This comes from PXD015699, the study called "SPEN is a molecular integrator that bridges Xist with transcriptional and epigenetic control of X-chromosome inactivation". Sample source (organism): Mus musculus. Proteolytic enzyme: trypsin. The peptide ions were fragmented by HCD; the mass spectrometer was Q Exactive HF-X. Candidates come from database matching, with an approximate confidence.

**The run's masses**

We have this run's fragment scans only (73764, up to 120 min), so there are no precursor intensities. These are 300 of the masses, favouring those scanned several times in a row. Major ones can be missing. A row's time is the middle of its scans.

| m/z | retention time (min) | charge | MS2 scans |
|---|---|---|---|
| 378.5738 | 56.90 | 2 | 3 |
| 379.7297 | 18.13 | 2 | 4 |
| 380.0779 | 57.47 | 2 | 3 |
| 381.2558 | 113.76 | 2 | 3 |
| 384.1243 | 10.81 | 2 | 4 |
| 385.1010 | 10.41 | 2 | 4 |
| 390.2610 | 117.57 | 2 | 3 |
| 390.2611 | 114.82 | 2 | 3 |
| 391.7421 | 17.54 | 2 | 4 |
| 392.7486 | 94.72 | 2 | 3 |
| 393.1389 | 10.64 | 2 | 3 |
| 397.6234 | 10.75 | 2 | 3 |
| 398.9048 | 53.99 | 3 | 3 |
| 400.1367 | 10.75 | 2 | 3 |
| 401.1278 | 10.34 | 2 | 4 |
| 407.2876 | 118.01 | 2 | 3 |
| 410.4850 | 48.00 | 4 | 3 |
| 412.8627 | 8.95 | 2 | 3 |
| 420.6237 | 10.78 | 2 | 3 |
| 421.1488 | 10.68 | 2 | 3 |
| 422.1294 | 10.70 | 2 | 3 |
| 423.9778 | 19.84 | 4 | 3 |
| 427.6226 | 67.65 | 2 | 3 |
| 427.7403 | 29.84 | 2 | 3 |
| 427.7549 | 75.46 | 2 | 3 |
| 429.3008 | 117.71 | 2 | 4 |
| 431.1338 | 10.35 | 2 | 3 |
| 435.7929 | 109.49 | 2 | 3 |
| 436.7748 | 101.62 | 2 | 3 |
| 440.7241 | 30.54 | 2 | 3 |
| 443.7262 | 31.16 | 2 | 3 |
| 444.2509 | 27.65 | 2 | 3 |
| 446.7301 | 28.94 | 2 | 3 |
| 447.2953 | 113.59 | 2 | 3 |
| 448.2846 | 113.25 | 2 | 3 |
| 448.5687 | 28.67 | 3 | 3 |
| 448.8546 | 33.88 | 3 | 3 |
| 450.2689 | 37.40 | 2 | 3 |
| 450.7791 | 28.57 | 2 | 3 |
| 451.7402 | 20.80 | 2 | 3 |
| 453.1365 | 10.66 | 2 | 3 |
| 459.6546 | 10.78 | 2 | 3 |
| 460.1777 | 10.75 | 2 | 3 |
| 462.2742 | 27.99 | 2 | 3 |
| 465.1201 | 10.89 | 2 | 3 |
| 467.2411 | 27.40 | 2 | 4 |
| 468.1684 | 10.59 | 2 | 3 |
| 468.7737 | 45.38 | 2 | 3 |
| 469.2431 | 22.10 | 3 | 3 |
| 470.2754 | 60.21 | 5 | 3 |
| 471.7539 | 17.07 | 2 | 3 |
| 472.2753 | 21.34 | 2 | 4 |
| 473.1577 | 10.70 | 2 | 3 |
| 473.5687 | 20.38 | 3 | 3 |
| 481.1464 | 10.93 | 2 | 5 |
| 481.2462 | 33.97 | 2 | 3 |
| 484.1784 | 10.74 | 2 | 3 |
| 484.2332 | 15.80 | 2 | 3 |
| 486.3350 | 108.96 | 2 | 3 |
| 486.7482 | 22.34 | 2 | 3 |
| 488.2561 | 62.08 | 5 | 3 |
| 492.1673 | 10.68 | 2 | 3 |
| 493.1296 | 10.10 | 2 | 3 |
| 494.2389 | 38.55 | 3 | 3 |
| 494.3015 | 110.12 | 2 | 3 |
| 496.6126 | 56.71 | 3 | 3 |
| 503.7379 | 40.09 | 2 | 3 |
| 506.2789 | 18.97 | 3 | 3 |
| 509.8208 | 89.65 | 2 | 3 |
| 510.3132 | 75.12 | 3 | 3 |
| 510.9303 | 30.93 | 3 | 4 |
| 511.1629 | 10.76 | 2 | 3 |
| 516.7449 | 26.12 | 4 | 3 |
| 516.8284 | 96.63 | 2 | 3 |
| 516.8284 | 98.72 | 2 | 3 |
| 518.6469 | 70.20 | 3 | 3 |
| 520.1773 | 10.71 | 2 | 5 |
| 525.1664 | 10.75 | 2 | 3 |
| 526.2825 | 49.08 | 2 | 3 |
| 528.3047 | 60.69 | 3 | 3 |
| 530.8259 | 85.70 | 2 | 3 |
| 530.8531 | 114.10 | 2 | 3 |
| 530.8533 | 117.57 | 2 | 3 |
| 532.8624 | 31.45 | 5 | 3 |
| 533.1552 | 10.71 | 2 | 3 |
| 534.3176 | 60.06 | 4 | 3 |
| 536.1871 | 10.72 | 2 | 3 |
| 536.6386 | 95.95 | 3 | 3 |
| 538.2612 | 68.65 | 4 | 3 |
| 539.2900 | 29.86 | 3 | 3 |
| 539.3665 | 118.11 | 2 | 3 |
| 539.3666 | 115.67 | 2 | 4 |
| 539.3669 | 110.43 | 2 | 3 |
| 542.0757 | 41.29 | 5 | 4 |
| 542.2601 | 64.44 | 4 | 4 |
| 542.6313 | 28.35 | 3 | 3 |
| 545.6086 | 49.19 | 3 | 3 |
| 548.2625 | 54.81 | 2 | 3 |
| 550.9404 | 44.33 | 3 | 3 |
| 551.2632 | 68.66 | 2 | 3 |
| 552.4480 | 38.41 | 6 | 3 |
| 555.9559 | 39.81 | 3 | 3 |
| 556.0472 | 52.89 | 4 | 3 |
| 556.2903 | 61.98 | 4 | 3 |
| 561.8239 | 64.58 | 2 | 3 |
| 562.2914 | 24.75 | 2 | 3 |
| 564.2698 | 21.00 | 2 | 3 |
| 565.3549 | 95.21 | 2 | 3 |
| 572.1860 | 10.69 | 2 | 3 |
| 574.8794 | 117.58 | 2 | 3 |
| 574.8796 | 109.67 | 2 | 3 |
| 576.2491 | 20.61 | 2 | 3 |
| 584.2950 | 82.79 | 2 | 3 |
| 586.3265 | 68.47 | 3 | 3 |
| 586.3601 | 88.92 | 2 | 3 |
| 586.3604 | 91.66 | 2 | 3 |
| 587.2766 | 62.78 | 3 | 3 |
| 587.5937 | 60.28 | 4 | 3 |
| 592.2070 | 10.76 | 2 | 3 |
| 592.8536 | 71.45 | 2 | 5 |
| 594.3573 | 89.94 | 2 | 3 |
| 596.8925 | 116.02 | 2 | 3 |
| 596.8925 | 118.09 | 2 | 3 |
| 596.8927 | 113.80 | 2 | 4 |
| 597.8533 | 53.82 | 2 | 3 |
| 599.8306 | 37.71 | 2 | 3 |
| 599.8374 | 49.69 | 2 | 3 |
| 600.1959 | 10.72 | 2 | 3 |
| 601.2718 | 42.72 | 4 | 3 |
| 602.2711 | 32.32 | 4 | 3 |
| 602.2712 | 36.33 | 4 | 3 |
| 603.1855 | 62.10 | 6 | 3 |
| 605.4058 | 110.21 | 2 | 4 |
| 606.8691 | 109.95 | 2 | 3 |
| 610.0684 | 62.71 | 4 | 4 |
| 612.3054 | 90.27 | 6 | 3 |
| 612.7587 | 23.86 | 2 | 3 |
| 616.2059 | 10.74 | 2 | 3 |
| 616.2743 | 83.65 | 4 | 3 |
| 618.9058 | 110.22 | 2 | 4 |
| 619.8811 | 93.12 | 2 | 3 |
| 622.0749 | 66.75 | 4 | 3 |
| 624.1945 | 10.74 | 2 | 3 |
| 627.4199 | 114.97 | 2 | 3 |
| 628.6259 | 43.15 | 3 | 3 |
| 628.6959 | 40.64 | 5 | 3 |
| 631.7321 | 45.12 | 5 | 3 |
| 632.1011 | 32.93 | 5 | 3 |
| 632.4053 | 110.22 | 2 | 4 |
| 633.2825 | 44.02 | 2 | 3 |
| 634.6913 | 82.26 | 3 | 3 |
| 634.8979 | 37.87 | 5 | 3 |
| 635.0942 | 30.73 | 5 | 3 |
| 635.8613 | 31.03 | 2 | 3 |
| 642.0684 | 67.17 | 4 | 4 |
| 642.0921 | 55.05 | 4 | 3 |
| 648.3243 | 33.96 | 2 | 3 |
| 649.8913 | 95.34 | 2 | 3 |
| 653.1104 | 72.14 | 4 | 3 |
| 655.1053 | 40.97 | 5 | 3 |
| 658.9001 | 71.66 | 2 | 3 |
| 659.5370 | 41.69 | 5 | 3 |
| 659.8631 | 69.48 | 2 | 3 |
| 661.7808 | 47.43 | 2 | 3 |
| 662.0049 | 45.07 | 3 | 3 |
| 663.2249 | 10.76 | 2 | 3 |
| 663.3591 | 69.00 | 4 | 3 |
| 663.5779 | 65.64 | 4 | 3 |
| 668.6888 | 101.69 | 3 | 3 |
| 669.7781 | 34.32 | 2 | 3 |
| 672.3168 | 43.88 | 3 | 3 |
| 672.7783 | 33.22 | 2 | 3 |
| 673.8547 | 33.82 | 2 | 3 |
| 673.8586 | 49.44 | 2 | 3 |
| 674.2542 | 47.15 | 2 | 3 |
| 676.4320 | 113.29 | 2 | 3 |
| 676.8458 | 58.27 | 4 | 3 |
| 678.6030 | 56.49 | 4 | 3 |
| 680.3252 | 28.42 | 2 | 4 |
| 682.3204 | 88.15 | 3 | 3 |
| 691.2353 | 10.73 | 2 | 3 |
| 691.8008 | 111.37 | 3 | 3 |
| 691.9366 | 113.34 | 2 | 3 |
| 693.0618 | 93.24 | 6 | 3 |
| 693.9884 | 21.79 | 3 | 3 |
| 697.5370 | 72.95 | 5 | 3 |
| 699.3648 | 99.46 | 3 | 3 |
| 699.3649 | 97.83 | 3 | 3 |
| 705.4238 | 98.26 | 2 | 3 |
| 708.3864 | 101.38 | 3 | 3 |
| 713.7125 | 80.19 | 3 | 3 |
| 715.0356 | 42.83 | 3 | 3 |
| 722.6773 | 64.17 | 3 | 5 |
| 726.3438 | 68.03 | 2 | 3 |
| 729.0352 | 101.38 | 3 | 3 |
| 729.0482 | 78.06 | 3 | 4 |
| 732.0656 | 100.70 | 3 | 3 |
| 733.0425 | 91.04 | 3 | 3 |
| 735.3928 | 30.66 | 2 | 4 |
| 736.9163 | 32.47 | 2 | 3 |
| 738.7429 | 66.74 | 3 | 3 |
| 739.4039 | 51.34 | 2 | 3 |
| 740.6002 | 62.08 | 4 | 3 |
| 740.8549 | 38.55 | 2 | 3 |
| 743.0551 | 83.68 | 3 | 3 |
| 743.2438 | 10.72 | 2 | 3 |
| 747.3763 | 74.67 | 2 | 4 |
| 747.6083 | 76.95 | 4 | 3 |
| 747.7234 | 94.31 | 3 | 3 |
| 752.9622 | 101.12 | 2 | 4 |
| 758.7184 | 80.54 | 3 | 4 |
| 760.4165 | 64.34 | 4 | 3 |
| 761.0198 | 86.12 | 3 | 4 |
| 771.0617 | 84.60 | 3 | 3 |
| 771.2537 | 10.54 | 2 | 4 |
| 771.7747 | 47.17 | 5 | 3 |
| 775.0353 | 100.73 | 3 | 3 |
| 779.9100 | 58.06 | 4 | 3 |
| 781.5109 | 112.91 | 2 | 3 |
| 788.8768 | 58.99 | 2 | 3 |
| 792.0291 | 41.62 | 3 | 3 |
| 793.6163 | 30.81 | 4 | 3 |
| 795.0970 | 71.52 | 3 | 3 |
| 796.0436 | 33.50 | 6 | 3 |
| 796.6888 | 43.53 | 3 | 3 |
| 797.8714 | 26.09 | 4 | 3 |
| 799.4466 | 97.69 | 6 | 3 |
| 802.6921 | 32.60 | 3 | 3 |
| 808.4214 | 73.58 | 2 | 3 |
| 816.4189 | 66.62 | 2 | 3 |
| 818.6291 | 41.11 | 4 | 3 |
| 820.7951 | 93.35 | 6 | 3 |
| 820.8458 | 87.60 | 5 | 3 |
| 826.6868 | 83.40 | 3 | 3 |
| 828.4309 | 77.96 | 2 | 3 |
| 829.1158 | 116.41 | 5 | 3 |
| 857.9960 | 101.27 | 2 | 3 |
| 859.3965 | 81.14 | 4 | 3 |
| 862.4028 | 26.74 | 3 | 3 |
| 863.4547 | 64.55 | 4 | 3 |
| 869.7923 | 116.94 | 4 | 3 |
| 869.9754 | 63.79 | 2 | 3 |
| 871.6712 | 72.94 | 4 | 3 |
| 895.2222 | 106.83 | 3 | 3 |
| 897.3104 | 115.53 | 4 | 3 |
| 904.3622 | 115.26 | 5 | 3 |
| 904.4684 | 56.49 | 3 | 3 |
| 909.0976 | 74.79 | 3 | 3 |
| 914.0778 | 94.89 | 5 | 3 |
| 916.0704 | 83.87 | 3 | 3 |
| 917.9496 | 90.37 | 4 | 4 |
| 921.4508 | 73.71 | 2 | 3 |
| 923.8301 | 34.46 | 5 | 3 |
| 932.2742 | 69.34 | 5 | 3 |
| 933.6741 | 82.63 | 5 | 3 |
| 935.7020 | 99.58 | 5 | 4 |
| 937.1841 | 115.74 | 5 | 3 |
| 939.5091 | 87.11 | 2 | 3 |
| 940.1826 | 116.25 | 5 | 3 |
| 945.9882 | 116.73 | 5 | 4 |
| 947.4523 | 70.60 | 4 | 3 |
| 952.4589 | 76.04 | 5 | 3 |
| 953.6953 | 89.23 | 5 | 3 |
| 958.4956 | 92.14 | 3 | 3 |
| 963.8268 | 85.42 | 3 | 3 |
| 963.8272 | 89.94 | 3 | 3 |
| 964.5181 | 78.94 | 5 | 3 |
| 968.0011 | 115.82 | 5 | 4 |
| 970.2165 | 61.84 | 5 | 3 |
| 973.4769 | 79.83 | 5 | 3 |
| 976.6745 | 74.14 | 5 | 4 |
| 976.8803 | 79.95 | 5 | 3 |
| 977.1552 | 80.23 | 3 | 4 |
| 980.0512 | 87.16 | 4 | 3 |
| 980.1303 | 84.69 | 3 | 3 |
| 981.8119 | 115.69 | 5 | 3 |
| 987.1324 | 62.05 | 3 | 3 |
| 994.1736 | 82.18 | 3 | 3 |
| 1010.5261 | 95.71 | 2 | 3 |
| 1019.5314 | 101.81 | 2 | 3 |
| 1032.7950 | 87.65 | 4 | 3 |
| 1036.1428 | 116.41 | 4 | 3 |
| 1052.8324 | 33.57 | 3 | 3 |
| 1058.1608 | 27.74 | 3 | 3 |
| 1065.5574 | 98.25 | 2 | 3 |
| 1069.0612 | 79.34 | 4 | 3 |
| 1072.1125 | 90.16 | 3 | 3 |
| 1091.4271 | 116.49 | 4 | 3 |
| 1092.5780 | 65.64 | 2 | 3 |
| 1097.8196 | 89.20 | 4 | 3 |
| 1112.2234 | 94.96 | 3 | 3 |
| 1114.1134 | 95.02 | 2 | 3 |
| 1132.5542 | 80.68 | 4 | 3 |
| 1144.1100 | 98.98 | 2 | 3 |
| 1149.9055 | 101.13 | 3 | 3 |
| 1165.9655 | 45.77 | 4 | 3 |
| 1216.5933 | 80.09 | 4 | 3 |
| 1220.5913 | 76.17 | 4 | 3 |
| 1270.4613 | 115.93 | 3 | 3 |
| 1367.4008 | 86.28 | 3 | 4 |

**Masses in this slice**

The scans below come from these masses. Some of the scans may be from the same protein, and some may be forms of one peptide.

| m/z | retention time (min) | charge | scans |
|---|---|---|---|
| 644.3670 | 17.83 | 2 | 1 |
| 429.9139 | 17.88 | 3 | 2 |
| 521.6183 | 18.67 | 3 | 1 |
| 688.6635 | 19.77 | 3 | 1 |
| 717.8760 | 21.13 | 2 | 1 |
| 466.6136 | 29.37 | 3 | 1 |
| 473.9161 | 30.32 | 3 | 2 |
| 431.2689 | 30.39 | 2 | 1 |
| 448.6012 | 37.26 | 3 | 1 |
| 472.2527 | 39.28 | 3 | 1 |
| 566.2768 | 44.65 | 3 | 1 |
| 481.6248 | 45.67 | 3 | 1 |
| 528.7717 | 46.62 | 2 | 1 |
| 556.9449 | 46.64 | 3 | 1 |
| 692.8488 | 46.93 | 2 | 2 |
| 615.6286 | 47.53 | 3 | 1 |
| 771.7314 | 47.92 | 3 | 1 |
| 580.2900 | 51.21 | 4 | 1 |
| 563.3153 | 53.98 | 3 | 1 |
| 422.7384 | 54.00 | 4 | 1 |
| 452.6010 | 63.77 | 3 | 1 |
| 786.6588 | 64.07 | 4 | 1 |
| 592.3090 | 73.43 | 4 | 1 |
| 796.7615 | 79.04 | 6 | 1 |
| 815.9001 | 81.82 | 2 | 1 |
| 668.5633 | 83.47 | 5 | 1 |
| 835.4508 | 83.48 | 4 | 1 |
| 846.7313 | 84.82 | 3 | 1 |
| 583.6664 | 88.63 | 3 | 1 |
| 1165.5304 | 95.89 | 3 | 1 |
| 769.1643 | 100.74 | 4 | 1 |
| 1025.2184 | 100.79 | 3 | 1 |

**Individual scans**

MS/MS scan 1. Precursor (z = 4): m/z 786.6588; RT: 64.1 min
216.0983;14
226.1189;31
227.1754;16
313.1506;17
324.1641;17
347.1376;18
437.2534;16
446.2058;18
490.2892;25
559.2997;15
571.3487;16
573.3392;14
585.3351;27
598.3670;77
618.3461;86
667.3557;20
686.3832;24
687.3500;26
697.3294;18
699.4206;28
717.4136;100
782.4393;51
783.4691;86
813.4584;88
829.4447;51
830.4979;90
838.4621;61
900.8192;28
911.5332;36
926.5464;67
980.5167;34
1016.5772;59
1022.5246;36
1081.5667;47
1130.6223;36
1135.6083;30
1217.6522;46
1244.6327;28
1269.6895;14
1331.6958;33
Proposed peptide: SNNETLPDRQAELPGAYTFKQPLSLTPR (toss-up)
Protein: NEDD4-binding protein 2-like 2 (N4bp2, F8VQG7), if the peptide is right
Fragment assignments: 573.3392 -> y5; 783.4691 -> y7; 911.5332 -> y8; 838.4621 -> y15²⁺; 559.2997 -> y15³⁺; 585.3351 -> y10-NH3²⁺; 829.4447 -> y15-H2O²⁺
Probably mixed in: LLSKEPNPPIDEVINTPGVVAR [z=3] - 227.1754 -> b2; 571.3487 -> b5; 598.3670 -> y6; 782.4393 -> b7; 813.4584 -> y8; 926.5464 -> y9

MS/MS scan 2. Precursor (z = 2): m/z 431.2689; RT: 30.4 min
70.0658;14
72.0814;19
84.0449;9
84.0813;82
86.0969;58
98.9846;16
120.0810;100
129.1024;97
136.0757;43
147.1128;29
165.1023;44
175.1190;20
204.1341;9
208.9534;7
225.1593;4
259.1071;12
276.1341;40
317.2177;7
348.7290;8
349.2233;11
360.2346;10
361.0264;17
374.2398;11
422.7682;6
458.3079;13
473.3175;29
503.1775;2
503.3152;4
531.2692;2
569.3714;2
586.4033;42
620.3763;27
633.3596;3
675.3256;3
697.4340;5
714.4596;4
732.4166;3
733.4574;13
Proposed peptide: FQILGRK (near certain)
Protein: Nucleolar protein 14 (Nop14, Q8R3N1)
Fragment assignments: 147.1128 -> y1; 360.2346 -> y3; 473.3175 -> y4; 586.4033 -> y5; 714.4596 -> y6; 276.1341 -> b2; 129.1024 -> y1-H2O; 569.3714 -> y5-NH3; 697.4340 -> y6-NH3; 349.2233 -> y6-NH3²⁺; 259.1071 -> b2-NH3; 84.0449 -> Q-NH3 immonium; 84.0813 -> K-NH3 immonium; 86.0969 -> L/I immonium; 120.0810 -> F immonium

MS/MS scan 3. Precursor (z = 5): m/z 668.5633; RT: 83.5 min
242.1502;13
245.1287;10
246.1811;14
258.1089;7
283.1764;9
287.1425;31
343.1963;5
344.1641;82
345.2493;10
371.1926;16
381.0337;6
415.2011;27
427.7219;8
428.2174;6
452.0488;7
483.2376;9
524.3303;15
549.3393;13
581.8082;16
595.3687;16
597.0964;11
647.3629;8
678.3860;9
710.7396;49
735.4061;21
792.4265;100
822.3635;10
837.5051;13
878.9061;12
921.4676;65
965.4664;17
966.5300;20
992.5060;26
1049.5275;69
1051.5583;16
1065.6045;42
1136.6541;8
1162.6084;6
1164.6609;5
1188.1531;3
Proposed peptide: HKDLVEDQPFPGLLRTENLGLEELAHVLR (very likely)
Protein: Mitochondrial mRNA pseudouridine synthase Rpusd3 (Rpusd3, Q14AI6)
Fragment assignments: 524.3303 -> y4; 595.3687 -> y5; 837.5051 -> y7; 966.5300 -> y8; 1136.6541 -> y10; 678.3860 -> y18³⁺; 1065.6045 -> y19²⁺; 710.7396 -> y19³⁺; 965.4664 -> b8; 483.2376 -> b8²⁺

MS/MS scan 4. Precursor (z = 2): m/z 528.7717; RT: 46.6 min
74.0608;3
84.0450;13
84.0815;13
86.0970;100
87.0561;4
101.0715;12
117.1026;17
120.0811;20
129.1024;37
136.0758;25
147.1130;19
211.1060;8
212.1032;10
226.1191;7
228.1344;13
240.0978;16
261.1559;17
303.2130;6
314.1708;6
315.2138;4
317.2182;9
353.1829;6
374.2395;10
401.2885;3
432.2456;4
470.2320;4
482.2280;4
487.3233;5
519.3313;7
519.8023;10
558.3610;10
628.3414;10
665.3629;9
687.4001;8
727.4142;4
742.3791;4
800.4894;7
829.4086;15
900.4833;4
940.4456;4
Proposed peptide: VQSYFDGIK (near certain)
Protein: Presenilin-associated rhomboid-like protein, mitochondrial (Parl, Q5XJY4)
Fragment assignments: 147.1130 -> y1; 317.2182 -> y3; 432.2456 -> y4; 742.3791 -> y6; 829.4086 -> y7; 228.1344 -> b2; 129.1024 -> y1-H2O; 940.4456 -> y8-NH3; 470.2320 -> y8-H2O²⁺; 211.1060 -> b2-NH3; 84.0450 -> Q-NH3 immonium; 84.0815 -> K-NH3 immonium; 86.0970 -> L/I immonium; 101.0715 -> Q immonium; 120.0811 -> F immonium; 136.0758 -> Y immonium
Probably mixed in: QQLEALLNK [z=2] - 261.1559 -> y2; 374.2395 -> y3; 487.3233 -> y4; 558.3610 -> y5; 687.4001 -> y6; 800.4894 -> y7

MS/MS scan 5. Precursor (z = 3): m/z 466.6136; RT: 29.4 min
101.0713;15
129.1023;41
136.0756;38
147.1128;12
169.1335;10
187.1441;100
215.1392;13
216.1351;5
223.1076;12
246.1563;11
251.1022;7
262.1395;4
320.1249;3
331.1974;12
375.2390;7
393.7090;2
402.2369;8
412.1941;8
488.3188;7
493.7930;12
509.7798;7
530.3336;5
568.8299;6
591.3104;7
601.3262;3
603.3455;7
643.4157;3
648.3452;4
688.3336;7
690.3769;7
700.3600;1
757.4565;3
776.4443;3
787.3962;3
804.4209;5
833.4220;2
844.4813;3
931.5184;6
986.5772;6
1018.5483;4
Proposed peptide: SKPVPLKQFTPR (very likely)
Protein: Nucleolar protein 14 (Nop14, Q8R3N1)
Fragment assignments: 648.3452 -> y5; 776.4443 -> y6; 986.5772 -> y8; 493.7930 -> y8²⁺; 216.1351 -> b2; 246.1563 -> b5-H2O²⁺; 101.0713 -> Q immonium
Probably mixed in: TIYSSSNLKAPSK [z=3] - 147.1128 -> y1; 215.1392 -> b2; 331.1974 -> y3; 402.2369 -> y4; 530.3336 -> y5; 643.4157 -> y6; 757.4565 -> y7; 931.5184 -> y9; 1018.5483 -> y10

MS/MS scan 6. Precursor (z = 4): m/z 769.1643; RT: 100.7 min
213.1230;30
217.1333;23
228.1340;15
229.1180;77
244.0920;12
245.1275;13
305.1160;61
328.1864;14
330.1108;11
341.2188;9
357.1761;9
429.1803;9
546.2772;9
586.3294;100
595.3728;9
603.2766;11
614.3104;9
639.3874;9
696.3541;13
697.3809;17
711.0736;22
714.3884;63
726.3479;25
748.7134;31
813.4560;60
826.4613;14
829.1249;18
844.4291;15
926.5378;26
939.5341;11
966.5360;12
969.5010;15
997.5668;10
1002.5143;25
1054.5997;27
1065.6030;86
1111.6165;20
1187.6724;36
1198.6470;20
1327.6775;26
Against scan 3, the neutral mass is about 265.15 Da lighter. The peaks in common include that scan's y5, y8 and y19²⁺.
Proposed peptide: DLVEDQPFPGLLRTENLGLEELAHVLR (very likely)
Protein: Mitochondrial mRNA pseudouridine synthase Rpusd3 (Rpusd3, Q14AI6)
Fragment assignments: 595.3728 -> y5; 966.5360 -> y8; 1065.6030 -> y19²⁺; 1187.6724 -> y21²⁺; 229.1180 -> b2; 328.1864 -> b3; 969.5010 -> b17²⁺; 357.1761 -> internal ENL

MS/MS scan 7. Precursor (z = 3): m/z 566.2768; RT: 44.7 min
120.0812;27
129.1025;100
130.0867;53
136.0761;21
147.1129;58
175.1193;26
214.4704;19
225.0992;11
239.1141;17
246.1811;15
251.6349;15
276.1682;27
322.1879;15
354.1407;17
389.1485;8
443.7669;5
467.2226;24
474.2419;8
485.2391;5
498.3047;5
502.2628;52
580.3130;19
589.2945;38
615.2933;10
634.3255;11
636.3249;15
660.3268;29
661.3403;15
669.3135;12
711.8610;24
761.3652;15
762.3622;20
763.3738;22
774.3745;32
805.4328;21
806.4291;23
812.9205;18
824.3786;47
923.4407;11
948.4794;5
Proposed peptide: THDILEDVNASPETR (near certain)
Protein: Nuclear receptor coactivator 3 (Ncoa3, O09000)
Fragment assignments: 175.1193 -> y1; 276.1682 -> y2; 502.2628 -> y4; 251.6349 -> y4²⁺; 589.2945 -> y5; 660.3268 -> y6; 774.3745 -> y7; 239.1141 -> b2; 354.1407 -> b3; 467.2226 -> b4; 580.3130 -> b5; 824.3786 -> b7; 923.4407 -> b8; 485.2391 -> y4-NH3

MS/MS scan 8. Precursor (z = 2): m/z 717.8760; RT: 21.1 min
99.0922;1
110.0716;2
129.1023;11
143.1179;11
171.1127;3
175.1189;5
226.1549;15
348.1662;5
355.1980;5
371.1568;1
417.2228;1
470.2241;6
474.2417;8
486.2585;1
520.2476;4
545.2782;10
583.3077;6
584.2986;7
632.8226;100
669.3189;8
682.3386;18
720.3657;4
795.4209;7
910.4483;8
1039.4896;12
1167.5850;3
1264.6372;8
Proposed peptide: AVPKEDIHAGGGGAR (near certain)
Protein: Heterogeneous nuclear ribonucleoprotein A0 (Hnrnpa0, Q9CX86)
Fragment assignments: 175.1189 -> y1; 417.2228 -> y5; 474.2417 -> y6; 545.2782 -> y7; 682.3386 -> y8; 795.4209 -> y9; 910.4483 -> y10; 1039.4896 -> y11; 520.2476 -> y11²⁺; 1167.5850 -> y12; 584.2986 -> y12²⁺; 1264.6372 -> y13; 632.8226 -> y13²⁺; 171.1127 -> b2; 143.1179 -> a2; 226.1549 -> internal PK; 355.1980 -> internal PKE; 470.2241 -> internal PKED; 486.2585 -> internal KEDI; 583.3077 -> internal PKEDI; 720.3657 -> internal PKEDIH; 110.0716 -> H immonium

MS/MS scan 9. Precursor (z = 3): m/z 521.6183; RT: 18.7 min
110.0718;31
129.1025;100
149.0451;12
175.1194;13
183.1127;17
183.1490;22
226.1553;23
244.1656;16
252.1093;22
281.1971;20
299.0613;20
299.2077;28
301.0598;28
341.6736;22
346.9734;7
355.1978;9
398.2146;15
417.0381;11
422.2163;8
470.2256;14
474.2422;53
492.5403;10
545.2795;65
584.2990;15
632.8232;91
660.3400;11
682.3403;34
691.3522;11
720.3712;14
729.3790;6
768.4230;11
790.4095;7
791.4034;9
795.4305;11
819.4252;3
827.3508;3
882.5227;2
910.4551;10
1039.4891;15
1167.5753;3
Against scan 8, the neutral mass is about 128.10 Da heavier. The peaks in common include that scan's y7, y8, y9, y10, y11, y12, y12²⁺ and y13²⁺. Moved by the same mass: scan 8's b2 to 299.2077 (b3 here).
Proposed peptide: KAVPKEDIHAGGGGAR (near certain)
Protein: Heterogeneous nuclear ribonucleoprotein A0 (Hnrnpa0, Q9CX86)
Fragment assignments: 175.1194 -> y1; 474.2422 -> y6; 545.2795 -> y7; 682.3403 -> y8; 341.6736 -> y8²⁺; 795.4305 -> y9; 398.2146 -> y9²⁺; 910.4551 -> y10; 1039.4891 -> y11; 1167.5753 -> y12; 584.2990 -> y12²⁺; 632.8232 -> y13²⁺; 422.2163 -> y13³⁺; 299.2077 -> b3; 768.4230 -> b7; 183.1127 -> b2-NH3; 281.1971 -> b3-H2O; 226.1553 -> internal PK; 355.1978 -> internal PKE; 470.2256 -> internal PKED; 720.3712 -> internal PKEDIH; 110.0718 -> H immonium

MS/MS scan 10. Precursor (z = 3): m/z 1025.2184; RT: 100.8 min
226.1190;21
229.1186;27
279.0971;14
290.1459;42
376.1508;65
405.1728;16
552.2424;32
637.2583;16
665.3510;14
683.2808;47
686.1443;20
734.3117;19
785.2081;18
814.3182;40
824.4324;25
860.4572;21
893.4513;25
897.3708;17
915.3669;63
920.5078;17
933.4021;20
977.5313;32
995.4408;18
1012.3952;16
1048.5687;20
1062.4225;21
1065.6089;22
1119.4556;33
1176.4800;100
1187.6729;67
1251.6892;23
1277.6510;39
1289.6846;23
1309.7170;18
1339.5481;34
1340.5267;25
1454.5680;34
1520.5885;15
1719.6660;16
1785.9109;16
The same neutral mass as scan 6, at another charge and at about the same time. The peaks in common include that scan's b2, y19²⁺ and y21²⁺.
Proposed peptide: DLVEDQPFPGLLRTENLGLEELAHVLR (toss-up)
Protein: Mitochondrial mRNA pseudouridine synthase Rpusd3 (Rpusd3, Q14AI6), if the peptide is right
Fragment assignments: 1065.6089 -> y19²⁺; 1187.6729 -> y21²⁺; 1251.6892 -> y22²⁺; 229.1186 -> b2; 683.2808 -> b6-NH3

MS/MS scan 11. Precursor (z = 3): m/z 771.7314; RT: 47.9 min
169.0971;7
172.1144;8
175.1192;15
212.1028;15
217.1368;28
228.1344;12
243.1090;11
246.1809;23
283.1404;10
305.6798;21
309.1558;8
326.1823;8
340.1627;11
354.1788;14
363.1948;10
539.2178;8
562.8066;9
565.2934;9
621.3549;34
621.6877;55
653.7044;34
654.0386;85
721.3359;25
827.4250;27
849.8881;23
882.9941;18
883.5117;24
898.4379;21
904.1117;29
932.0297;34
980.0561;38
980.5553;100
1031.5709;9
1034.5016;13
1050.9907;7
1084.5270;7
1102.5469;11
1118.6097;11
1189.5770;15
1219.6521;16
Proposed peptide: RGFGFVYFQSHDAADKAAVVK (very likely)
Protein: Heterogeneous nuclear ribonucleoprotein A0 (Hnrnpa0, Q9CX86)
Fragment assignments: 246.1809 -> y2; 562.8066 -> y11²⁺; 565.2934 -> b5; 827.4250 -> b7; 1102.5469 -> b9; 1189.5770 -> b10; 721.3359 -> b12²⁺; 849.8881 -> b15²⁺; 1034.5016 -> b19²⁺; 1084.5270 -> b9-H2O

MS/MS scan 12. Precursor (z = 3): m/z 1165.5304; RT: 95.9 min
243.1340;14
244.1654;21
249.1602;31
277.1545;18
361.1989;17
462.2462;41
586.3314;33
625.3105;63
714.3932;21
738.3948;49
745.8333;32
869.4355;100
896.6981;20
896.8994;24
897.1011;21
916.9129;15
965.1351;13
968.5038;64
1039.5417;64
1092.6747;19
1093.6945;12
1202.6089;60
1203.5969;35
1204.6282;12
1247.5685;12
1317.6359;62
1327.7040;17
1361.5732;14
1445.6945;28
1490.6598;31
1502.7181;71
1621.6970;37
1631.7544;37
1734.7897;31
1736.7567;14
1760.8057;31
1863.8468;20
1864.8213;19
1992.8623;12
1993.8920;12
Proposed peptide: YIEQATVHSSMNEMLEEGQDYAVMLYTWR (likely)
Fragment assignments: 361.1989 -> y2; 462.2462 -> y3; 625.3105 -> y4; 738.3948 -> y5; 869.4355 -> y6; 968.5038 -> y7; 1039.5417 -> y8; 1202.6089 -> y9; 1317.6359 -> y10; 1445.6945 -> y11; 1502.7181 -> y12; 1631.7544 -> y13; 1760.8057 -> y14; 277.1545 -> b2; 1247.5685 -> b11; 1490.6598 -> b13; 745.8333 -> b13²⁺; 1621.6970 -> b14; 1734.7897 -> b15; 1863.8468 -> b16; 1992.8623 -> b17; 249.1602 -> a2; 243.1340 -> internal IE

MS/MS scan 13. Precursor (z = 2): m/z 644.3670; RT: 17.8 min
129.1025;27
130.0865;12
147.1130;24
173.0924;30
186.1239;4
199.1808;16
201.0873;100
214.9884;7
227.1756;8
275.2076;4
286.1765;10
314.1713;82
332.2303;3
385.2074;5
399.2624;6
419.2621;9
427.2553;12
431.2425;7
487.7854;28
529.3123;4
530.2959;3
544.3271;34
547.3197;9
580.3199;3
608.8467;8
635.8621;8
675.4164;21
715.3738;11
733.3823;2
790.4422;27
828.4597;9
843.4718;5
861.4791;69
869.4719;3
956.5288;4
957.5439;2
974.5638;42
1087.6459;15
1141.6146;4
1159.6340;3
Proposed peptide: AEIIADKQSGKK (near certain)
Protein: Heterogeneous nuclear ribonucleoprotein A0 (Hnrnpa0, Q9CX86)
Fragment assignments: 147.1130 -> y1; 275.2076 -> y2; 332.2303 -> y3; 419.2621 -> y4; 547.3197 -> y5; 675.4164 -> y6; 790.4422 -> y7; 861.4791 -> y8; 431.2425 -> y8²⁺; 974.5638 -> y9; 487.7854 -> y9²⁺; 1087.6459 -> y10; 544.3271 -> y10²⁺; 608.8467 -> y11²⁺; 201.0873 -> b2; 314.1713 -> b3; 427.2553 -> b4; 869.4719 -> b8; 1141.6146 -> b11; 129.1025 -> y1-H2O; 130.0865 -> y1-NH3; 529.3123 -> y5-H2O; 530.2959 -> y5-NH3; 843.4718 -> y8-H2O; 957.5439 -> y9-NH3; 173.0924 -> a2; 286.1765 -> a3; 399.2624 -> a4; 186.1239 -> internal GK; 199.1808 -> internal II-CO; 227.1756 -> internal II

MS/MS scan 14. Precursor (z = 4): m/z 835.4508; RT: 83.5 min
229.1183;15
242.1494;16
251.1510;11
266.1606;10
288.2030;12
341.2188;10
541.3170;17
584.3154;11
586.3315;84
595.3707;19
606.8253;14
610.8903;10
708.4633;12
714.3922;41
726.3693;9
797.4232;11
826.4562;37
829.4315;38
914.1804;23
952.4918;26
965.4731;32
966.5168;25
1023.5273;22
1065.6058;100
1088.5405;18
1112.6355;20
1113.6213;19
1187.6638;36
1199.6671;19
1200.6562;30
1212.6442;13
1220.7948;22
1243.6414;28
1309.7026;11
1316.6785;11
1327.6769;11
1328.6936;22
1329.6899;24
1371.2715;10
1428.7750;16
The same neutral mass as scan 3, at another charge and at about the same time. The peaks in common include that scan's b8, y5 and y19²⁺.
Proposed peptide: HKDLVEDQPFPGLLRTENLGLEELAHVLR (very likely)
Protein: Mitochondrial mRNA pseudouridine synthase Rpusd3 (Rpusd3, Q14AI6)
Fragment assignments: 288.2030 -> y2; 595.3707 -> y5; 708.4633 -> y6; 797.4232 -> y14²⁺; 1065.6058 -> y19²⁺; 1187.6638 -> y21²⁺; 266.1606 -> b2; 965.4731 -> b8

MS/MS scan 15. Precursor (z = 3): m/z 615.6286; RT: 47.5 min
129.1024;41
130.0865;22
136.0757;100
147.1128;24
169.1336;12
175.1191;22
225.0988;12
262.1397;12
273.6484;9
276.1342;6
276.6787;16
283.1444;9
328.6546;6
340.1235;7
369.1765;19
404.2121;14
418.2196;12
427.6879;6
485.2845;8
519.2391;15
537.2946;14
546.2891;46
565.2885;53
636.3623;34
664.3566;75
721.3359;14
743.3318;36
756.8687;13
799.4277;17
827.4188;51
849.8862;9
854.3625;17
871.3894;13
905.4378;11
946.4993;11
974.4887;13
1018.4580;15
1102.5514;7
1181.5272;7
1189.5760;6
Against scan 11, the neutral mass is about 468.31 Da lighter. Recurring here: scan 11's b5, b7, b9, b10, b12²⁺ and b15²⁺. Moved by the same mass, divided by the ion's charge: scan 11's y11²⁺ to 328.6546 (y6²⁺ here).
Proposed peptide: RGFGFVYFQSHDAADK (near certain)
Protein: Heterogeneous nuclear ribonucleoprotein A0 (Hnrnpa0, Q9CX86)
Fragment assignments: 147.1128 -> y1; 262.1397 -> y2; 404.2121 -> y4; 519.2391 -> y5; 328.6546 -> y6²⁺; 743.3318 -> y7; 871.3894 -> y8; 1018.4580 -> y9; 1181.5272 -> y10; 418.2196 -> b4; 565.2885 -> b5; 283.1444 -> b5²⁺; 664.3566 -> b6; 827.4188 -> b7; 974.4887 -> b8; 1102.5514 -> b9; 1189.5760 -> b10; 721.3359 -> b12²⁺; 849.8862 -> b15²⁺; 129.1024 -> y1-H2O; 130.0865 -> y1-NH3; 854.3625 -> y8-NH3; 427.6879 -> y8-NH3²⁺; 537.2946 -> a5; 636.3623 -> a6; 799.4277 -> a7; 946.4993 -> a8; 225.0988 -> internal SH; 276.1342 -> internal FQ; 340.1235 -> internal SHD; 136.0757 -> Y immonium

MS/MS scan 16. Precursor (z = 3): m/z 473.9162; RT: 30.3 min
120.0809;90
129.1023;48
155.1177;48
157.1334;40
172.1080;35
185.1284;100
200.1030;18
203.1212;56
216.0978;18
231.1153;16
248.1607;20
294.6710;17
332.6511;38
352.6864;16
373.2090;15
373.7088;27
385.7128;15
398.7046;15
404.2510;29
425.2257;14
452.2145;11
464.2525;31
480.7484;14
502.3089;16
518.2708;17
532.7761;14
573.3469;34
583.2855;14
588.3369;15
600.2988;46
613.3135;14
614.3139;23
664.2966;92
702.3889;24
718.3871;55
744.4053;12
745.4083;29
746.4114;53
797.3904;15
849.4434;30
Proposed peptide: QNLSQFEAQARK (very likely)
Protein: Cleavage and polyadenylation specificity factor subunit 7 (Cpsf7, Q8BTV2)
Fragment assignments: 502.3089 -> y4; 573.3469 -> y5; 702.3889 -> y6; 425.2257 -> y7²⁺; 532.7761 -> y9²⁺; 129.1023 -> y1-H2O; 480.7484 -> y8-NH3²⁺; 120.0809 -> F immonium

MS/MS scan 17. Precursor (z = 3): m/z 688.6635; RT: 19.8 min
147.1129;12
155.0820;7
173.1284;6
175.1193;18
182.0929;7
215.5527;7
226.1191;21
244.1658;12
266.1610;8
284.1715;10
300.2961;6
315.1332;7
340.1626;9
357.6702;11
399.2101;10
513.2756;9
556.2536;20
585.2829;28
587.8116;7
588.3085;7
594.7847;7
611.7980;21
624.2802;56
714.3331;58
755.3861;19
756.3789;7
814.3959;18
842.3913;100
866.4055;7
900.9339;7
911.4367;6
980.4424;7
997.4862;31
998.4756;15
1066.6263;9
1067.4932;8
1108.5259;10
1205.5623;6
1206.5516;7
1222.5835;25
Proposed peptide: ARGNWEQPQNQNQTQHK (near certain)
Protein: Ubiquitin-associated protein 2-like (Ubap2l, Q80X50)
Fragment assignments: 147.1129 -> y1; 284.1715 -> y2; 513.2756 -> y4; 755.3861 -> y6; 997.4862 -> y8; 1222.5835 -> y10; 611.7980 -> y10²⁺; 399.2101 -> b4; 585.2829 -> b5; 714.3331 -> b6; 357.6702 -> b6²⁺; 842.3913 -> b7; 1067.4932 -> b9; 266.1610 -> y2-H2O; 866.4055 -> y7-NH3; 980.4424 -> y8-NH3; 1108.5259 -> y9-NH3; 1205.5623 -> y10-NH3; 814.3959 -> a7; 226.1191 -> internal QP; 340.1626 -> internal PQN

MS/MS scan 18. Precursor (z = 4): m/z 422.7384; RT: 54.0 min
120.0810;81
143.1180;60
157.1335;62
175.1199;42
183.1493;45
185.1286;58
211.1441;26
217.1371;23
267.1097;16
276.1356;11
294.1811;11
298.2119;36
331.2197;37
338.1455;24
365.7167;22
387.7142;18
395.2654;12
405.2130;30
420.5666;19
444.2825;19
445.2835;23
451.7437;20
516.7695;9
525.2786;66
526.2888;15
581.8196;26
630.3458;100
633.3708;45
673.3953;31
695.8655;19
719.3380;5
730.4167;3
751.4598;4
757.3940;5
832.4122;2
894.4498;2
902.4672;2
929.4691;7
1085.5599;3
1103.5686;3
Proposed peptide: IALMPLFQAEKDRR (near certain)
Protein: NADH dehydrogenase [ubiquinone] 1 alpha subcomplex subunit 13 (Ndufa13, Q9ERS2)
Fragment assignments: 175.1199 -> y1; 331.2197 -> y2; 387.7142 -> y6²⁺; 451.7437 -> y7²⁺; 525.2786 -> y8²⁺; 581.8196 -> y9²⁺; 630.3458 -> y10²⁺; 420.5666 -> y10³⁺; 695.8655 -> y11²⁺; 185.1286 -> b2; 298.2119 -> b3; 757.3940 -> y6-NH3; 516.7695 -> y8-NH3²⁺; 157.1335 -> a2; 183.1493 -> internal PL-CO; 211.1441 -> internal PL; 276.1356 -> internal FQ; 120.0810 -> F immonium

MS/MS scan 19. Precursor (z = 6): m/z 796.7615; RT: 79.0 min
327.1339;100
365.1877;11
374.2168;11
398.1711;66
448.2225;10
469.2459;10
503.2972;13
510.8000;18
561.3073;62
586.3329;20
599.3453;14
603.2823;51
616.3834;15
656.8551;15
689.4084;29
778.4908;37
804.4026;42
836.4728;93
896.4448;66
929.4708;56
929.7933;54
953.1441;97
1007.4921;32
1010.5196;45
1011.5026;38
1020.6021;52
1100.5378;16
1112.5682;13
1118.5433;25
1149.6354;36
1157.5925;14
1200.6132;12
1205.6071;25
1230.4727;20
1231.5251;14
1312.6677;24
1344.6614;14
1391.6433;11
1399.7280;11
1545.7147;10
Proposed peptide: unknown
A peptide near this m/z would explain some peaks: YYAVNYPLRDGIDDESYEAIFKPVMSK [z=4] - 327.1339 -> b2; 365.1877 -> y3; 398.1711 -> b3; 561.3073 -> y5; 836.4728 -> y7; 1149.6354 -> y10; 1399.7280 -> y12

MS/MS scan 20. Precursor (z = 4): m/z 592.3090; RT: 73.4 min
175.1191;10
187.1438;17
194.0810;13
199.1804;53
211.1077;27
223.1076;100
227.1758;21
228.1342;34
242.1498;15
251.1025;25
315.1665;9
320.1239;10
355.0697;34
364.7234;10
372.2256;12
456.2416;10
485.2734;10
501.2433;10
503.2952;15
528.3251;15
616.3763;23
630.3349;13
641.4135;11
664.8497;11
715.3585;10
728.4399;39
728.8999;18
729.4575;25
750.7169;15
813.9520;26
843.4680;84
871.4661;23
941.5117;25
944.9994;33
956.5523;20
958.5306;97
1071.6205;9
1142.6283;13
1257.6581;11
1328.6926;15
Proposed peptide: VQSYFDGIKADWLDSIRPQK (near certain)
Protein: Presenilin-associated rhomboid-like protein, mitochondrial (Parl, Q5XJY4)
Fragment assignments: 372.2256 -> y3; 528.3251 -> y4; 641.4135 -> y5; 728.4399 -> y6; 364.7234 -> y6²⁺; 843.4680 -> y7; 956.5523 -> y8; 1142.6283 -> y9; 1257.6581 -> y10; 1328.6926 -> y11; 664.8497 -> y11²⁺; 728.8999 -> y12²⁺; 813.9520 -> y14²⁺; 871.4661 -> y15²⁺; 944.9994 -> y16²⁺; 630.3349 -> y16³⁺; 228.1342 -> b2; 315.1665 -> b3; 211.1077 -> b2-NH3; 223.1076 -> internal SY-CO; 251.1025 -> internal SY; 320.1239 -> internal FDG; 501.2433 -> internal KADW

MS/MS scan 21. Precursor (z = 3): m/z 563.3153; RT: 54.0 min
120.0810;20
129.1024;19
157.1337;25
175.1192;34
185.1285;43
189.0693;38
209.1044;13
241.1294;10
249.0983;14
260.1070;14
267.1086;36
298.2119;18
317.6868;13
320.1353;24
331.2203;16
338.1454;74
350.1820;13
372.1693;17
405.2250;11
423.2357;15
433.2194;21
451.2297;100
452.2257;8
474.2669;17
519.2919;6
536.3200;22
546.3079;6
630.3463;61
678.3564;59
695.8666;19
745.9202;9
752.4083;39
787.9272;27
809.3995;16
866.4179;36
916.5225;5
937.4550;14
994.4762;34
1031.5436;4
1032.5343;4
Same neutral mass as scan 18, in a different charge state and at about the same time. Shared peaks include that scan's b2, b3, y1, y2, y10²⁺ and y11²⁺.
Proposed peptide: IALMPLFQAEKDRR (very likely)
Protein: NADH dehydrogenase [ubiquinone] 1 alpha subcomplex subunit 13 (Ndufa13, Q9ERS2)
Fragment assignments: 175.1192 -> y1; 331.2203 -> y2; 630.3463 -> y10²⁺; 695.8666 -> y11²⁺; 752.4083 -> y12²⁺; 787.9272 -> y13²⁺; 185.1285 -> b2; 298.2119 -> b3; 1031.5436 -> y8-H2O; 157.1337 -> a2; 120.0810 -> F immonium
Probably mixed in: MGAGMGFGLER [z=2] - 189.0693 -> b2; 260.1070 -> b3; 474.2669 -> y4; 678.3564 -> y6; 809.3995 -> y7; 866.4179 -> y8; 937.4550 -> y9; 994.4762 -> y10

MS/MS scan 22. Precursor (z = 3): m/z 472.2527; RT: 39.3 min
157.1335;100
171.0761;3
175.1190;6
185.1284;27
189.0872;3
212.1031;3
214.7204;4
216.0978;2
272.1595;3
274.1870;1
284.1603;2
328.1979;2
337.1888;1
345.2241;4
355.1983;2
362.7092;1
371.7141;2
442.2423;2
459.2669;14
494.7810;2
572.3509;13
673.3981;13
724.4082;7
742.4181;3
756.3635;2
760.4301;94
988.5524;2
Proposed peptide: TNPNPFEVKVNR (very likely)
Protein: Nucleolar protein 14 (Nop14, Q8R3N1)
Fragment assignments: 175.1190 -> y1; 988.5524 -> y8; 494.7810 -> y8²⁺; 216.0978 -> b2

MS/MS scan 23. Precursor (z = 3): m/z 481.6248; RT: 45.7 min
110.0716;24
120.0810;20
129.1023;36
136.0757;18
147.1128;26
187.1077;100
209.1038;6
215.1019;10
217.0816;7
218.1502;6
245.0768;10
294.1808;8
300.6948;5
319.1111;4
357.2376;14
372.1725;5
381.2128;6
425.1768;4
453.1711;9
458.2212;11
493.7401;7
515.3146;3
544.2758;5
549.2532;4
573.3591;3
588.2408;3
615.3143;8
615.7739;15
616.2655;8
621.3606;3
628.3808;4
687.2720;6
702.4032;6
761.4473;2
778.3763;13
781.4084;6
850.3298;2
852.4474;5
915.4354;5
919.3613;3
Proposed peptide: TRKELIEELIAK (very likely)
Protein: Nucleolar protein 14 (Nop14, Q8R3N1)
Fragment assignments: 147.1128 -> y1; 218.1502 -> y2; 573.3591 -> y5; 702.4032 -> y6; 628.3808 -> b5; 129.1023 -> y1-H2O

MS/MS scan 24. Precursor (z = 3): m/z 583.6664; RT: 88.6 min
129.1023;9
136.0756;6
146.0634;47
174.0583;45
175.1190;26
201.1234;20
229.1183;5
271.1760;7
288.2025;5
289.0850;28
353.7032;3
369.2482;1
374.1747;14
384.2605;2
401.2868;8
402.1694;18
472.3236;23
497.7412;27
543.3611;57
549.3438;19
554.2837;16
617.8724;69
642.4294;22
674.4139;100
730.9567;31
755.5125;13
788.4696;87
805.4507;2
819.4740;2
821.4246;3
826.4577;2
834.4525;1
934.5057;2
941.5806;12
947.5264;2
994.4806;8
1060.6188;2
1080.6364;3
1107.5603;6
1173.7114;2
Proposed peptide: [+42.0106]-MDILHRGELVAAILR (near certain)
Protein: Isoform 3 of Kelch-like protein 13 (Klhl13, Q80TF4-3) (or a close relative)
Fragment assignments: 175.1190 -> y1; 288.2025 -> y2; 401.2868 -> y3; 472.3236 -> y4; 543.3611 -> y5; 642.4294 -> y6; 755.5125 -> y7; 941.5806 -> y9; 549.3438 -> y10²⁺; 617.8724 -> y11²⁺; 674.4139 -> y12²⁺; 730.9567 -> y13²⁺; 788.4696 -> y14²⁺; 174.0583 -> b1; 289.0850 -> b2; 402.1694 -> b3; 994.4806 -> b8; 497.7412 -> b8²⁺; 1107.5603 -> b9; 554.2837 -> b9²⁺; 271.1760 -> y2-NH3; 384.2605 -> y3-NH3; 146.0634 -> a1; 374.1747 -> a3; 201.1234 -> internal DI-CO; 229.1183 -> internal DI; 369.2482 -> internal AAIL

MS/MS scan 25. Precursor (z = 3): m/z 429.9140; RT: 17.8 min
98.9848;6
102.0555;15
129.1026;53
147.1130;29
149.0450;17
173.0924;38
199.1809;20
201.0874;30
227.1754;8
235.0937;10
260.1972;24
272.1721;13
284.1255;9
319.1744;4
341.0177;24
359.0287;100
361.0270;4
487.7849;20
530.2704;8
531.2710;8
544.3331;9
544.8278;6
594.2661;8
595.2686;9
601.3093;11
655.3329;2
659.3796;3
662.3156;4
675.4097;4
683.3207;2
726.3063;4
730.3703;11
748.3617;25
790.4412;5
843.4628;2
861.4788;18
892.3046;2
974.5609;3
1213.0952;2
The same neutral mass as scan 13, at another charge and at about the same time. The peaks in common include scan 13's b2, y1, y6, y7, y8, y9, y9²⁺ and y10²⁺.
Proposed peptide: AEIIADKQSGKK (near certain)
Protein: Heterogeneous nuclear ribonucleoprotein A0 (Hnrnpa0, Q9CX86)
Fragment assignments: 147.1130 -> y1; 675.4097 -> y6; 790.4412 -> y7; 861.4788 -> y8; 974.5609 -> y9; 487.7849 -> y9²⁺; 544.3331 -> y10²⁺; 201.0874 -> b2; 129.1026 -> y1-H2O; 843.4628 -> y8-H2O; 173.0924 -> a2; 102.0555 -> E immonium

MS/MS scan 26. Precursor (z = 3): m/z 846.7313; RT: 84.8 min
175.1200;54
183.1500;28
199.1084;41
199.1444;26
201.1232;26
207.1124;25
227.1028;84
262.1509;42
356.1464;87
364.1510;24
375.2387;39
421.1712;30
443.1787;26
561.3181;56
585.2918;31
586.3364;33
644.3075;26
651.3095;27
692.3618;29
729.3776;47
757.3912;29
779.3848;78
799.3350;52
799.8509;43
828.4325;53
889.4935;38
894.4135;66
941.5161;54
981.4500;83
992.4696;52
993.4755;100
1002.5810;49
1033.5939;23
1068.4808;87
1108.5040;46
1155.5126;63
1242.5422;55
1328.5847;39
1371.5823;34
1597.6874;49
Proposed peptide: VVEGMQLALPEESSSSDSMWLSR (near certain)
Protein: Cohesin subunit SA-2 (Stag2, O35638)
Fragment assignments: 175.1200 -> y1; 262.1509 -> y2; 375.2387 -> y3; 561.3181 -> y4; 692.3618 -> y5; 779.3848 -> y6; 894.4135 -> y7; 981.4500 -> y8; 1068.4808 -> y9; 1155.5126 -> y10; 1242.5422 -> y11; 1371.5823 -> y12; 1597.6874 -> y14; 799.3350 -> y14²⁺; 199.1444 -> b2; 644.3075 -> b6; 757.3912 -> b7; 828.4325 -> b8; 941.5161 -> b9; 199.1084 -> internal PE-CO; 201.1232 -> internal LS; 227.1028 -> internal PE; 356.1464 -> internal PEE; 443.1787 -> internal PEES

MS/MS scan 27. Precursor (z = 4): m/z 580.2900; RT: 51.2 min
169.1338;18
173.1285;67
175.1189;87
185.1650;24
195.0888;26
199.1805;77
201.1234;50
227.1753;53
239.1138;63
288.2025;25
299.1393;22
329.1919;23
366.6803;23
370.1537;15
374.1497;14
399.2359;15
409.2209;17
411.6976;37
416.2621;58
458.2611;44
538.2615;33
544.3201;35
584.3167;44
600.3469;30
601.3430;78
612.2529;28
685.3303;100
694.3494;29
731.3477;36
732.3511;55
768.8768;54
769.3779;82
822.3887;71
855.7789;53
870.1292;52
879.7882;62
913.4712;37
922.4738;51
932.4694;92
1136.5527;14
Proposed peptide: THMQNIKDITSNIHFEAYR (near certain)
Protein: Septin-9 (Septin9, Q80UG5)
Fragment assignments: 175.1189 -> y1; 409.2209 -> y3; 538.2615 -> y4; 685.3303 -> y5; 822.3887 -> y6; 411.6976 -> y6²⁺; 1136.5527 -> y9; 239.1138 -> b2; 370.1537 -> b3; 612.2529 -> b5; 374.1497 -> internal MQN; 458.2611 -> internal KDIT

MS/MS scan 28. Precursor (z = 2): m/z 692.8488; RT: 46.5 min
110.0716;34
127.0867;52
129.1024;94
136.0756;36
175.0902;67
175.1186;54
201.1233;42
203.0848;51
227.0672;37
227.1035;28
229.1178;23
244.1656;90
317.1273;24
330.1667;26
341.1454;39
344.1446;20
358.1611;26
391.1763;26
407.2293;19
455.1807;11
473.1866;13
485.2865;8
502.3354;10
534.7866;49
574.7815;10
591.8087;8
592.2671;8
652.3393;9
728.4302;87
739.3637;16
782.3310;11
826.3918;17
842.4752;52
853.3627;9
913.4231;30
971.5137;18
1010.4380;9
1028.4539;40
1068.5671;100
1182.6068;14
Proposed peptide: AMNPENPELITR (near certain)
Protein: NEDD4-binding protein 2-like 2 (N4bp2, F8VQG7)
Fragment assignments: 175.1186 -> y1; 502.3354 -> y4; 728.4302 -> y6; 842.4752 -> y7; 971.5137 -> y8; 1068.5671 -> y9; 534.7866 -> y9²⁺; 1182.6068 -> y10; 591.8087 -> y10²⁺; 203.0848 -> b2; 317.1273 -> b3; 175.0902 -> a2; 227.1035 -> internal PE; 341.1454 -> internal NPE

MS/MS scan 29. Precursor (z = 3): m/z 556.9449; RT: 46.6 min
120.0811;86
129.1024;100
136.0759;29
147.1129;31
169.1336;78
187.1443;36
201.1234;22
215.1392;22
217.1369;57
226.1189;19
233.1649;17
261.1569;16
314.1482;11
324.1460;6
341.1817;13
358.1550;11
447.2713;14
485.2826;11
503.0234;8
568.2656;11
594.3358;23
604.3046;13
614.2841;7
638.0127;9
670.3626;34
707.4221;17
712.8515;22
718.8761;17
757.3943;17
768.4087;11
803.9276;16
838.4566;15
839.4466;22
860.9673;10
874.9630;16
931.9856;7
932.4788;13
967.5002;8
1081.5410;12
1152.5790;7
Proposed peptide: IMGGASANEMLFSGRK (near certain)
Protein: Chromodomain Y-like protein (Cdyl, Q9WTK2)
Fragment assignments: 147.1129 -> y1; 447.2713 -> y4; 594.3358 -> y5; 707.4221 -> y6; 838.4566 -> y7; 967.5002 -> y8; 1081.5410 -> y9; 1152.5790 -> y10; 712.8515 -> y14²⁺; 129.1024 -> y1-H2O; 217.1369 -> a2; 120.0811 -> F immonium

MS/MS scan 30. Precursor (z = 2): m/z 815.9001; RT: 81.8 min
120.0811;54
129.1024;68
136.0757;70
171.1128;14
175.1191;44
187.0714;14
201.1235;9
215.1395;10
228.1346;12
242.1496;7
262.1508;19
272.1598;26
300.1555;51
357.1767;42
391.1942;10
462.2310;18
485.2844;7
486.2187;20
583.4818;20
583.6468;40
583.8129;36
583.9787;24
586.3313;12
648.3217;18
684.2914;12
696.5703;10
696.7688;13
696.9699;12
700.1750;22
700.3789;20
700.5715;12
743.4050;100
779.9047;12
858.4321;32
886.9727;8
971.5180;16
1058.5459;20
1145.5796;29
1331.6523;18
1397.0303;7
Proposed peptide: [+42.0106]-SGLGESSLDPLAAESR (near certain)
Protein: Nuclear receptor coactivator 3 (Ncoa3, O09000)
Fragment assignments: 175.1191 -> y1; 262.1508 -> y2; 391.1942 -> y3; 462.2310 -> y4; 743.4050 -> y7; 858.4321 -> y8; 971.5180 -> y9; 1058.5459 -> y10; 1145.5796 -> y11; 1331.6523 -> y13; 187.0714 -> b2; 300.1555 -> b3; 357.1767 -> b4; 486.2187 -> b5; 272.1598 -> a3; 171.1128 -> internal GL; 201.1235 -> internal SL; 228.1346 -> internal GLG

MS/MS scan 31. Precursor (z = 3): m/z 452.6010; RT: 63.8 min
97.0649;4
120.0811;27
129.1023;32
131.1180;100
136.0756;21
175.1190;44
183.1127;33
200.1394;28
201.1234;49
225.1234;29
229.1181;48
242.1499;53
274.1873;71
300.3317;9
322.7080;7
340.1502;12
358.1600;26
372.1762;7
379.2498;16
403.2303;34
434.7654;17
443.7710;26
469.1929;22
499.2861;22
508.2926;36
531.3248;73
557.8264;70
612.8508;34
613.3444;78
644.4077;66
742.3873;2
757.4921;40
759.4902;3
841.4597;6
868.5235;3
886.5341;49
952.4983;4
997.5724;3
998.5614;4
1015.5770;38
Proposed peptide: LQVEELLKEVR (near certain)
Protein: Nucleolar protein 6 (Nol6, Q8R5K4)
Fragment assignments: 175.1190 -> y1; 274.1873 -> y2; 403.2303 -> y3; 531.3248 -> y4; 644.4077 -> y5; 322.7080 -> y5²⁺; 757.4921 -> y6; 379.2498 -> y6²⁺; 886.5341 -> y7; 443.7710 -> y7²⁺; 1015.5770 -> y8; 508.2926 -> y8²⁺; 557.8264 -> y9²⁺; 242.1499 -> b2; 868.5235 -> y7-H2O; 434.7654 -> y7-H2O²⁺; 997.5724 -> y8-H2O; 499.2861 -> y8-H2O²⁺; 612.8508 -> y10-H2O²⁺; 613.3444 -> y10-NH3²⁺; 225.1234 -> b2-NH3; 201.1234 -> internal VE-CO; 229.1181 -> internal VE; 340.1502 -> internal VEE-H2O; 358.1600 -> internal VEE; 372.1762 -> internal EEL

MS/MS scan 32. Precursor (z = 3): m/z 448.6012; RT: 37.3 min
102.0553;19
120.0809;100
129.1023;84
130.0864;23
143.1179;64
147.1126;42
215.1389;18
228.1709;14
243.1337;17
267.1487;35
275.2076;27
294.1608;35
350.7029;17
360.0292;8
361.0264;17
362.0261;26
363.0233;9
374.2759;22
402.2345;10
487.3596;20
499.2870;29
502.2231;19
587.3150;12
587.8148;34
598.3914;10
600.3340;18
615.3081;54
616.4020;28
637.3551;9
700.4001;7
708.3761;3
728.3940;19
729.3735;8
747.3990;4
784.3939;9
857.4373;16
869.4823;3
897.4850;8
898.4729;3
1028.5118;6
Proposed peptide: SERELLEIVKK (near certain)
Protein: S-adenosylmethionine synthase isoform type-2 (Mat2a, Q3THS6)
Fragment assignments: 147.1126 -> y1; 275.2076 -> y2; 374.2759 -> y3; 487.3596 -> y4; 616.4020 -> y5; 502.2231 -> b4; 615.3081 -> b5; 728.3940 -> b6; 857.4373 -> b7; 129.1023 -> y1-H2O; 130.0864 -> y1-NH3; 598.3914 -> y5-H2O; 587.3150 -> a5; 700.4001 -> a6; 102.0553 -> E immonium
Probably mixed in: FFTPPASK [z=2] - 402.2345 -> y4; 499.2870 -> y5; 600.3340 -> y6; 747.3990 -> y7

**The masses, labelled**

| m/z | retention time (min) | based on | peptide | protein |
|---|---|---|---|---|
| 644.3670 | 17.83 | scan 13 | AEIIADKQSGKK | Hnrnpa0 |
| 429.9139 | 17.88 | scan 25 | AEIIADKQSGKK | Hnrnpa0 |
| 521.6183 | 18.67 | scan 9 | KAVPKEDIHAGGGGAR | Hnrnpa0 |
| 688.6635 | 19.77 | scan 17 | ARGNWEQPQNQNQTQHK | Ubap2l |
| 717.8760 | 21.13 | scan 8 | AVPKEDIHAGGGGAR | Hnrnpa0 |
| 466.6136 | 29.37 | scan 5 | SKPVPLKQFTPR | Nop14 |
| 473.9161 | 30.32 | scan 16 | QNLSQFEAQARK | Cpsf7 |
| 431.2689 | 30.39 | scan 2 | FQILGRK | Nop14 |
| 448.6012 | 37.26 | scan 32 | SERELLEIVKK | Mat2a |
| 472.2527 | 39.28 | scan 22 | TNPNPFEVKVNR | Nop14 |
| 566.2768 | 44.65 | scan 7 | THDILEDVNASPETR | Ncoa3 |
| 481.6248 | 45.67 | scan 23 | TRKELIEELIAK | Nop14 |
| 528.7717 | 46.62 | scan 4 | VQSYFDGIK | Parl |
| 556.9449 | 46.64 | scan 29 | IMGGASANEMLFSGRK | Cdyl |
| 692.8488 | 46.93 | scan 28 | AMNPENPELITR | N4bp2 |
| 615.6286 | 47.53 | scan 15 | RGFGFVYFQSHDAADK | Hnrnpa0 |
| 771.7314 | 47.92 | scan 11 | RGFGFVYFQSHDAADKAAVVK | Hnrnpa0 |
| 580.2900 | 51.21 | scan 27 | THMQNIKDITSNIHFEAYR | Septin9 |
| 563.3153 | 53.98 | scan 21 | IALMPLFQAEKDRR | Ndufa13 |
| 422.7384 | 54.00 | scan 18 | IALMPLFQAEKDRR | Ndufa13 |
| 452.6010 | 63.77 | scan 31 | LQVEELLKEVR | Nol6 |
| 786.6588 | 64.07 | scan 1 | SNNETLPDRQAELPGAYTFKQPLSLTPR (uncertain) | N4bp2, if the peptide is right |
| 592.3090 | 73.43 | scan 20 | VQSYFDGIKADWLDSIRPQK | Parl |
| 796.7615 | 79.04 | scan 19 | no label | - |
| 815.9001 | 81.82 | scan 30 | [+42.0106]-SGLGESSLDPLAAESR | Ncoa3 |
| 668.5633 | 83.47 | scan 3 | HKDLVEDQPFPGLLRTENLGLEELAHVLR | Rpusd3 |
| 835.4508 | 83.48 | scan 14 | HKDLVEDQPFPGLLRTENLGLEELAHVLR | Rpusd3 |
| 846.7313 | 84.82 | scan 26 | VVEGMQLALPEESSSSDSMWLSR | Stag2 |
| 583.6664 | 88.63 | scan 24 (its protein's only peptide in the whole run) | [+42.0106]-MDILHRGELVAAILR | Klhl13 (or a close relative) (rests on one peptide) |
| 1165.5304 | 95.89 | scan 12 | YIEQATVHSSMNEMLEEGQDYAVMLYTWR (uncertain) | - |
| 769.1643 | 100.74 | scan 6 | DLVEDQPFPGLLRTENLGLEELAHVLR | Rpusd3 |
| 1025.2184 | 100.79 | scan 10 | DLVEDQPFPGLLRTENLGLEELAHVLR (uncertain) | Rpusd3, if the peptide is right |

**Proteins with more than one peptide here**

- Scans 2, 5, 22 and 23: 4 peptides of Nucleolar protein 14 (Nop14, Q8R3N1). These scans cover residues 27-38, 41-47, 186-197 and 761-772 of its 860 residues.
- Scans 3, 6 and 14: 2 peptides of Mitochondrial mRNA pseudouridine synthase Rpusd3 (Rpusd3, Q14AI6). These scans cover residues 45-73 of its 344 residues. Scan 10 may belong here too.
- Scans 4 and 20: 2 peptides of Presenilin-associated rhomboid-like protein, mitochondrial (Parl, Q5XJY4). These scans cover residues 126-145 of its 377 residues.
- Scans 7 and 30: 2 peptides of Nuclear receptor coactivator 3 (Ncoa3, O09000). These scans cover residues 2-17 and 205-219 of its 1398 residues.
- Scans 8, 9, 11, 13, 15 and 25: 5 peptides of Heterogeneous nuclear ribonucleoprotein A0 (Hnrnpa0, Q9CX86). These scans cover residues 127-159 and 172-187 of its 305 residues.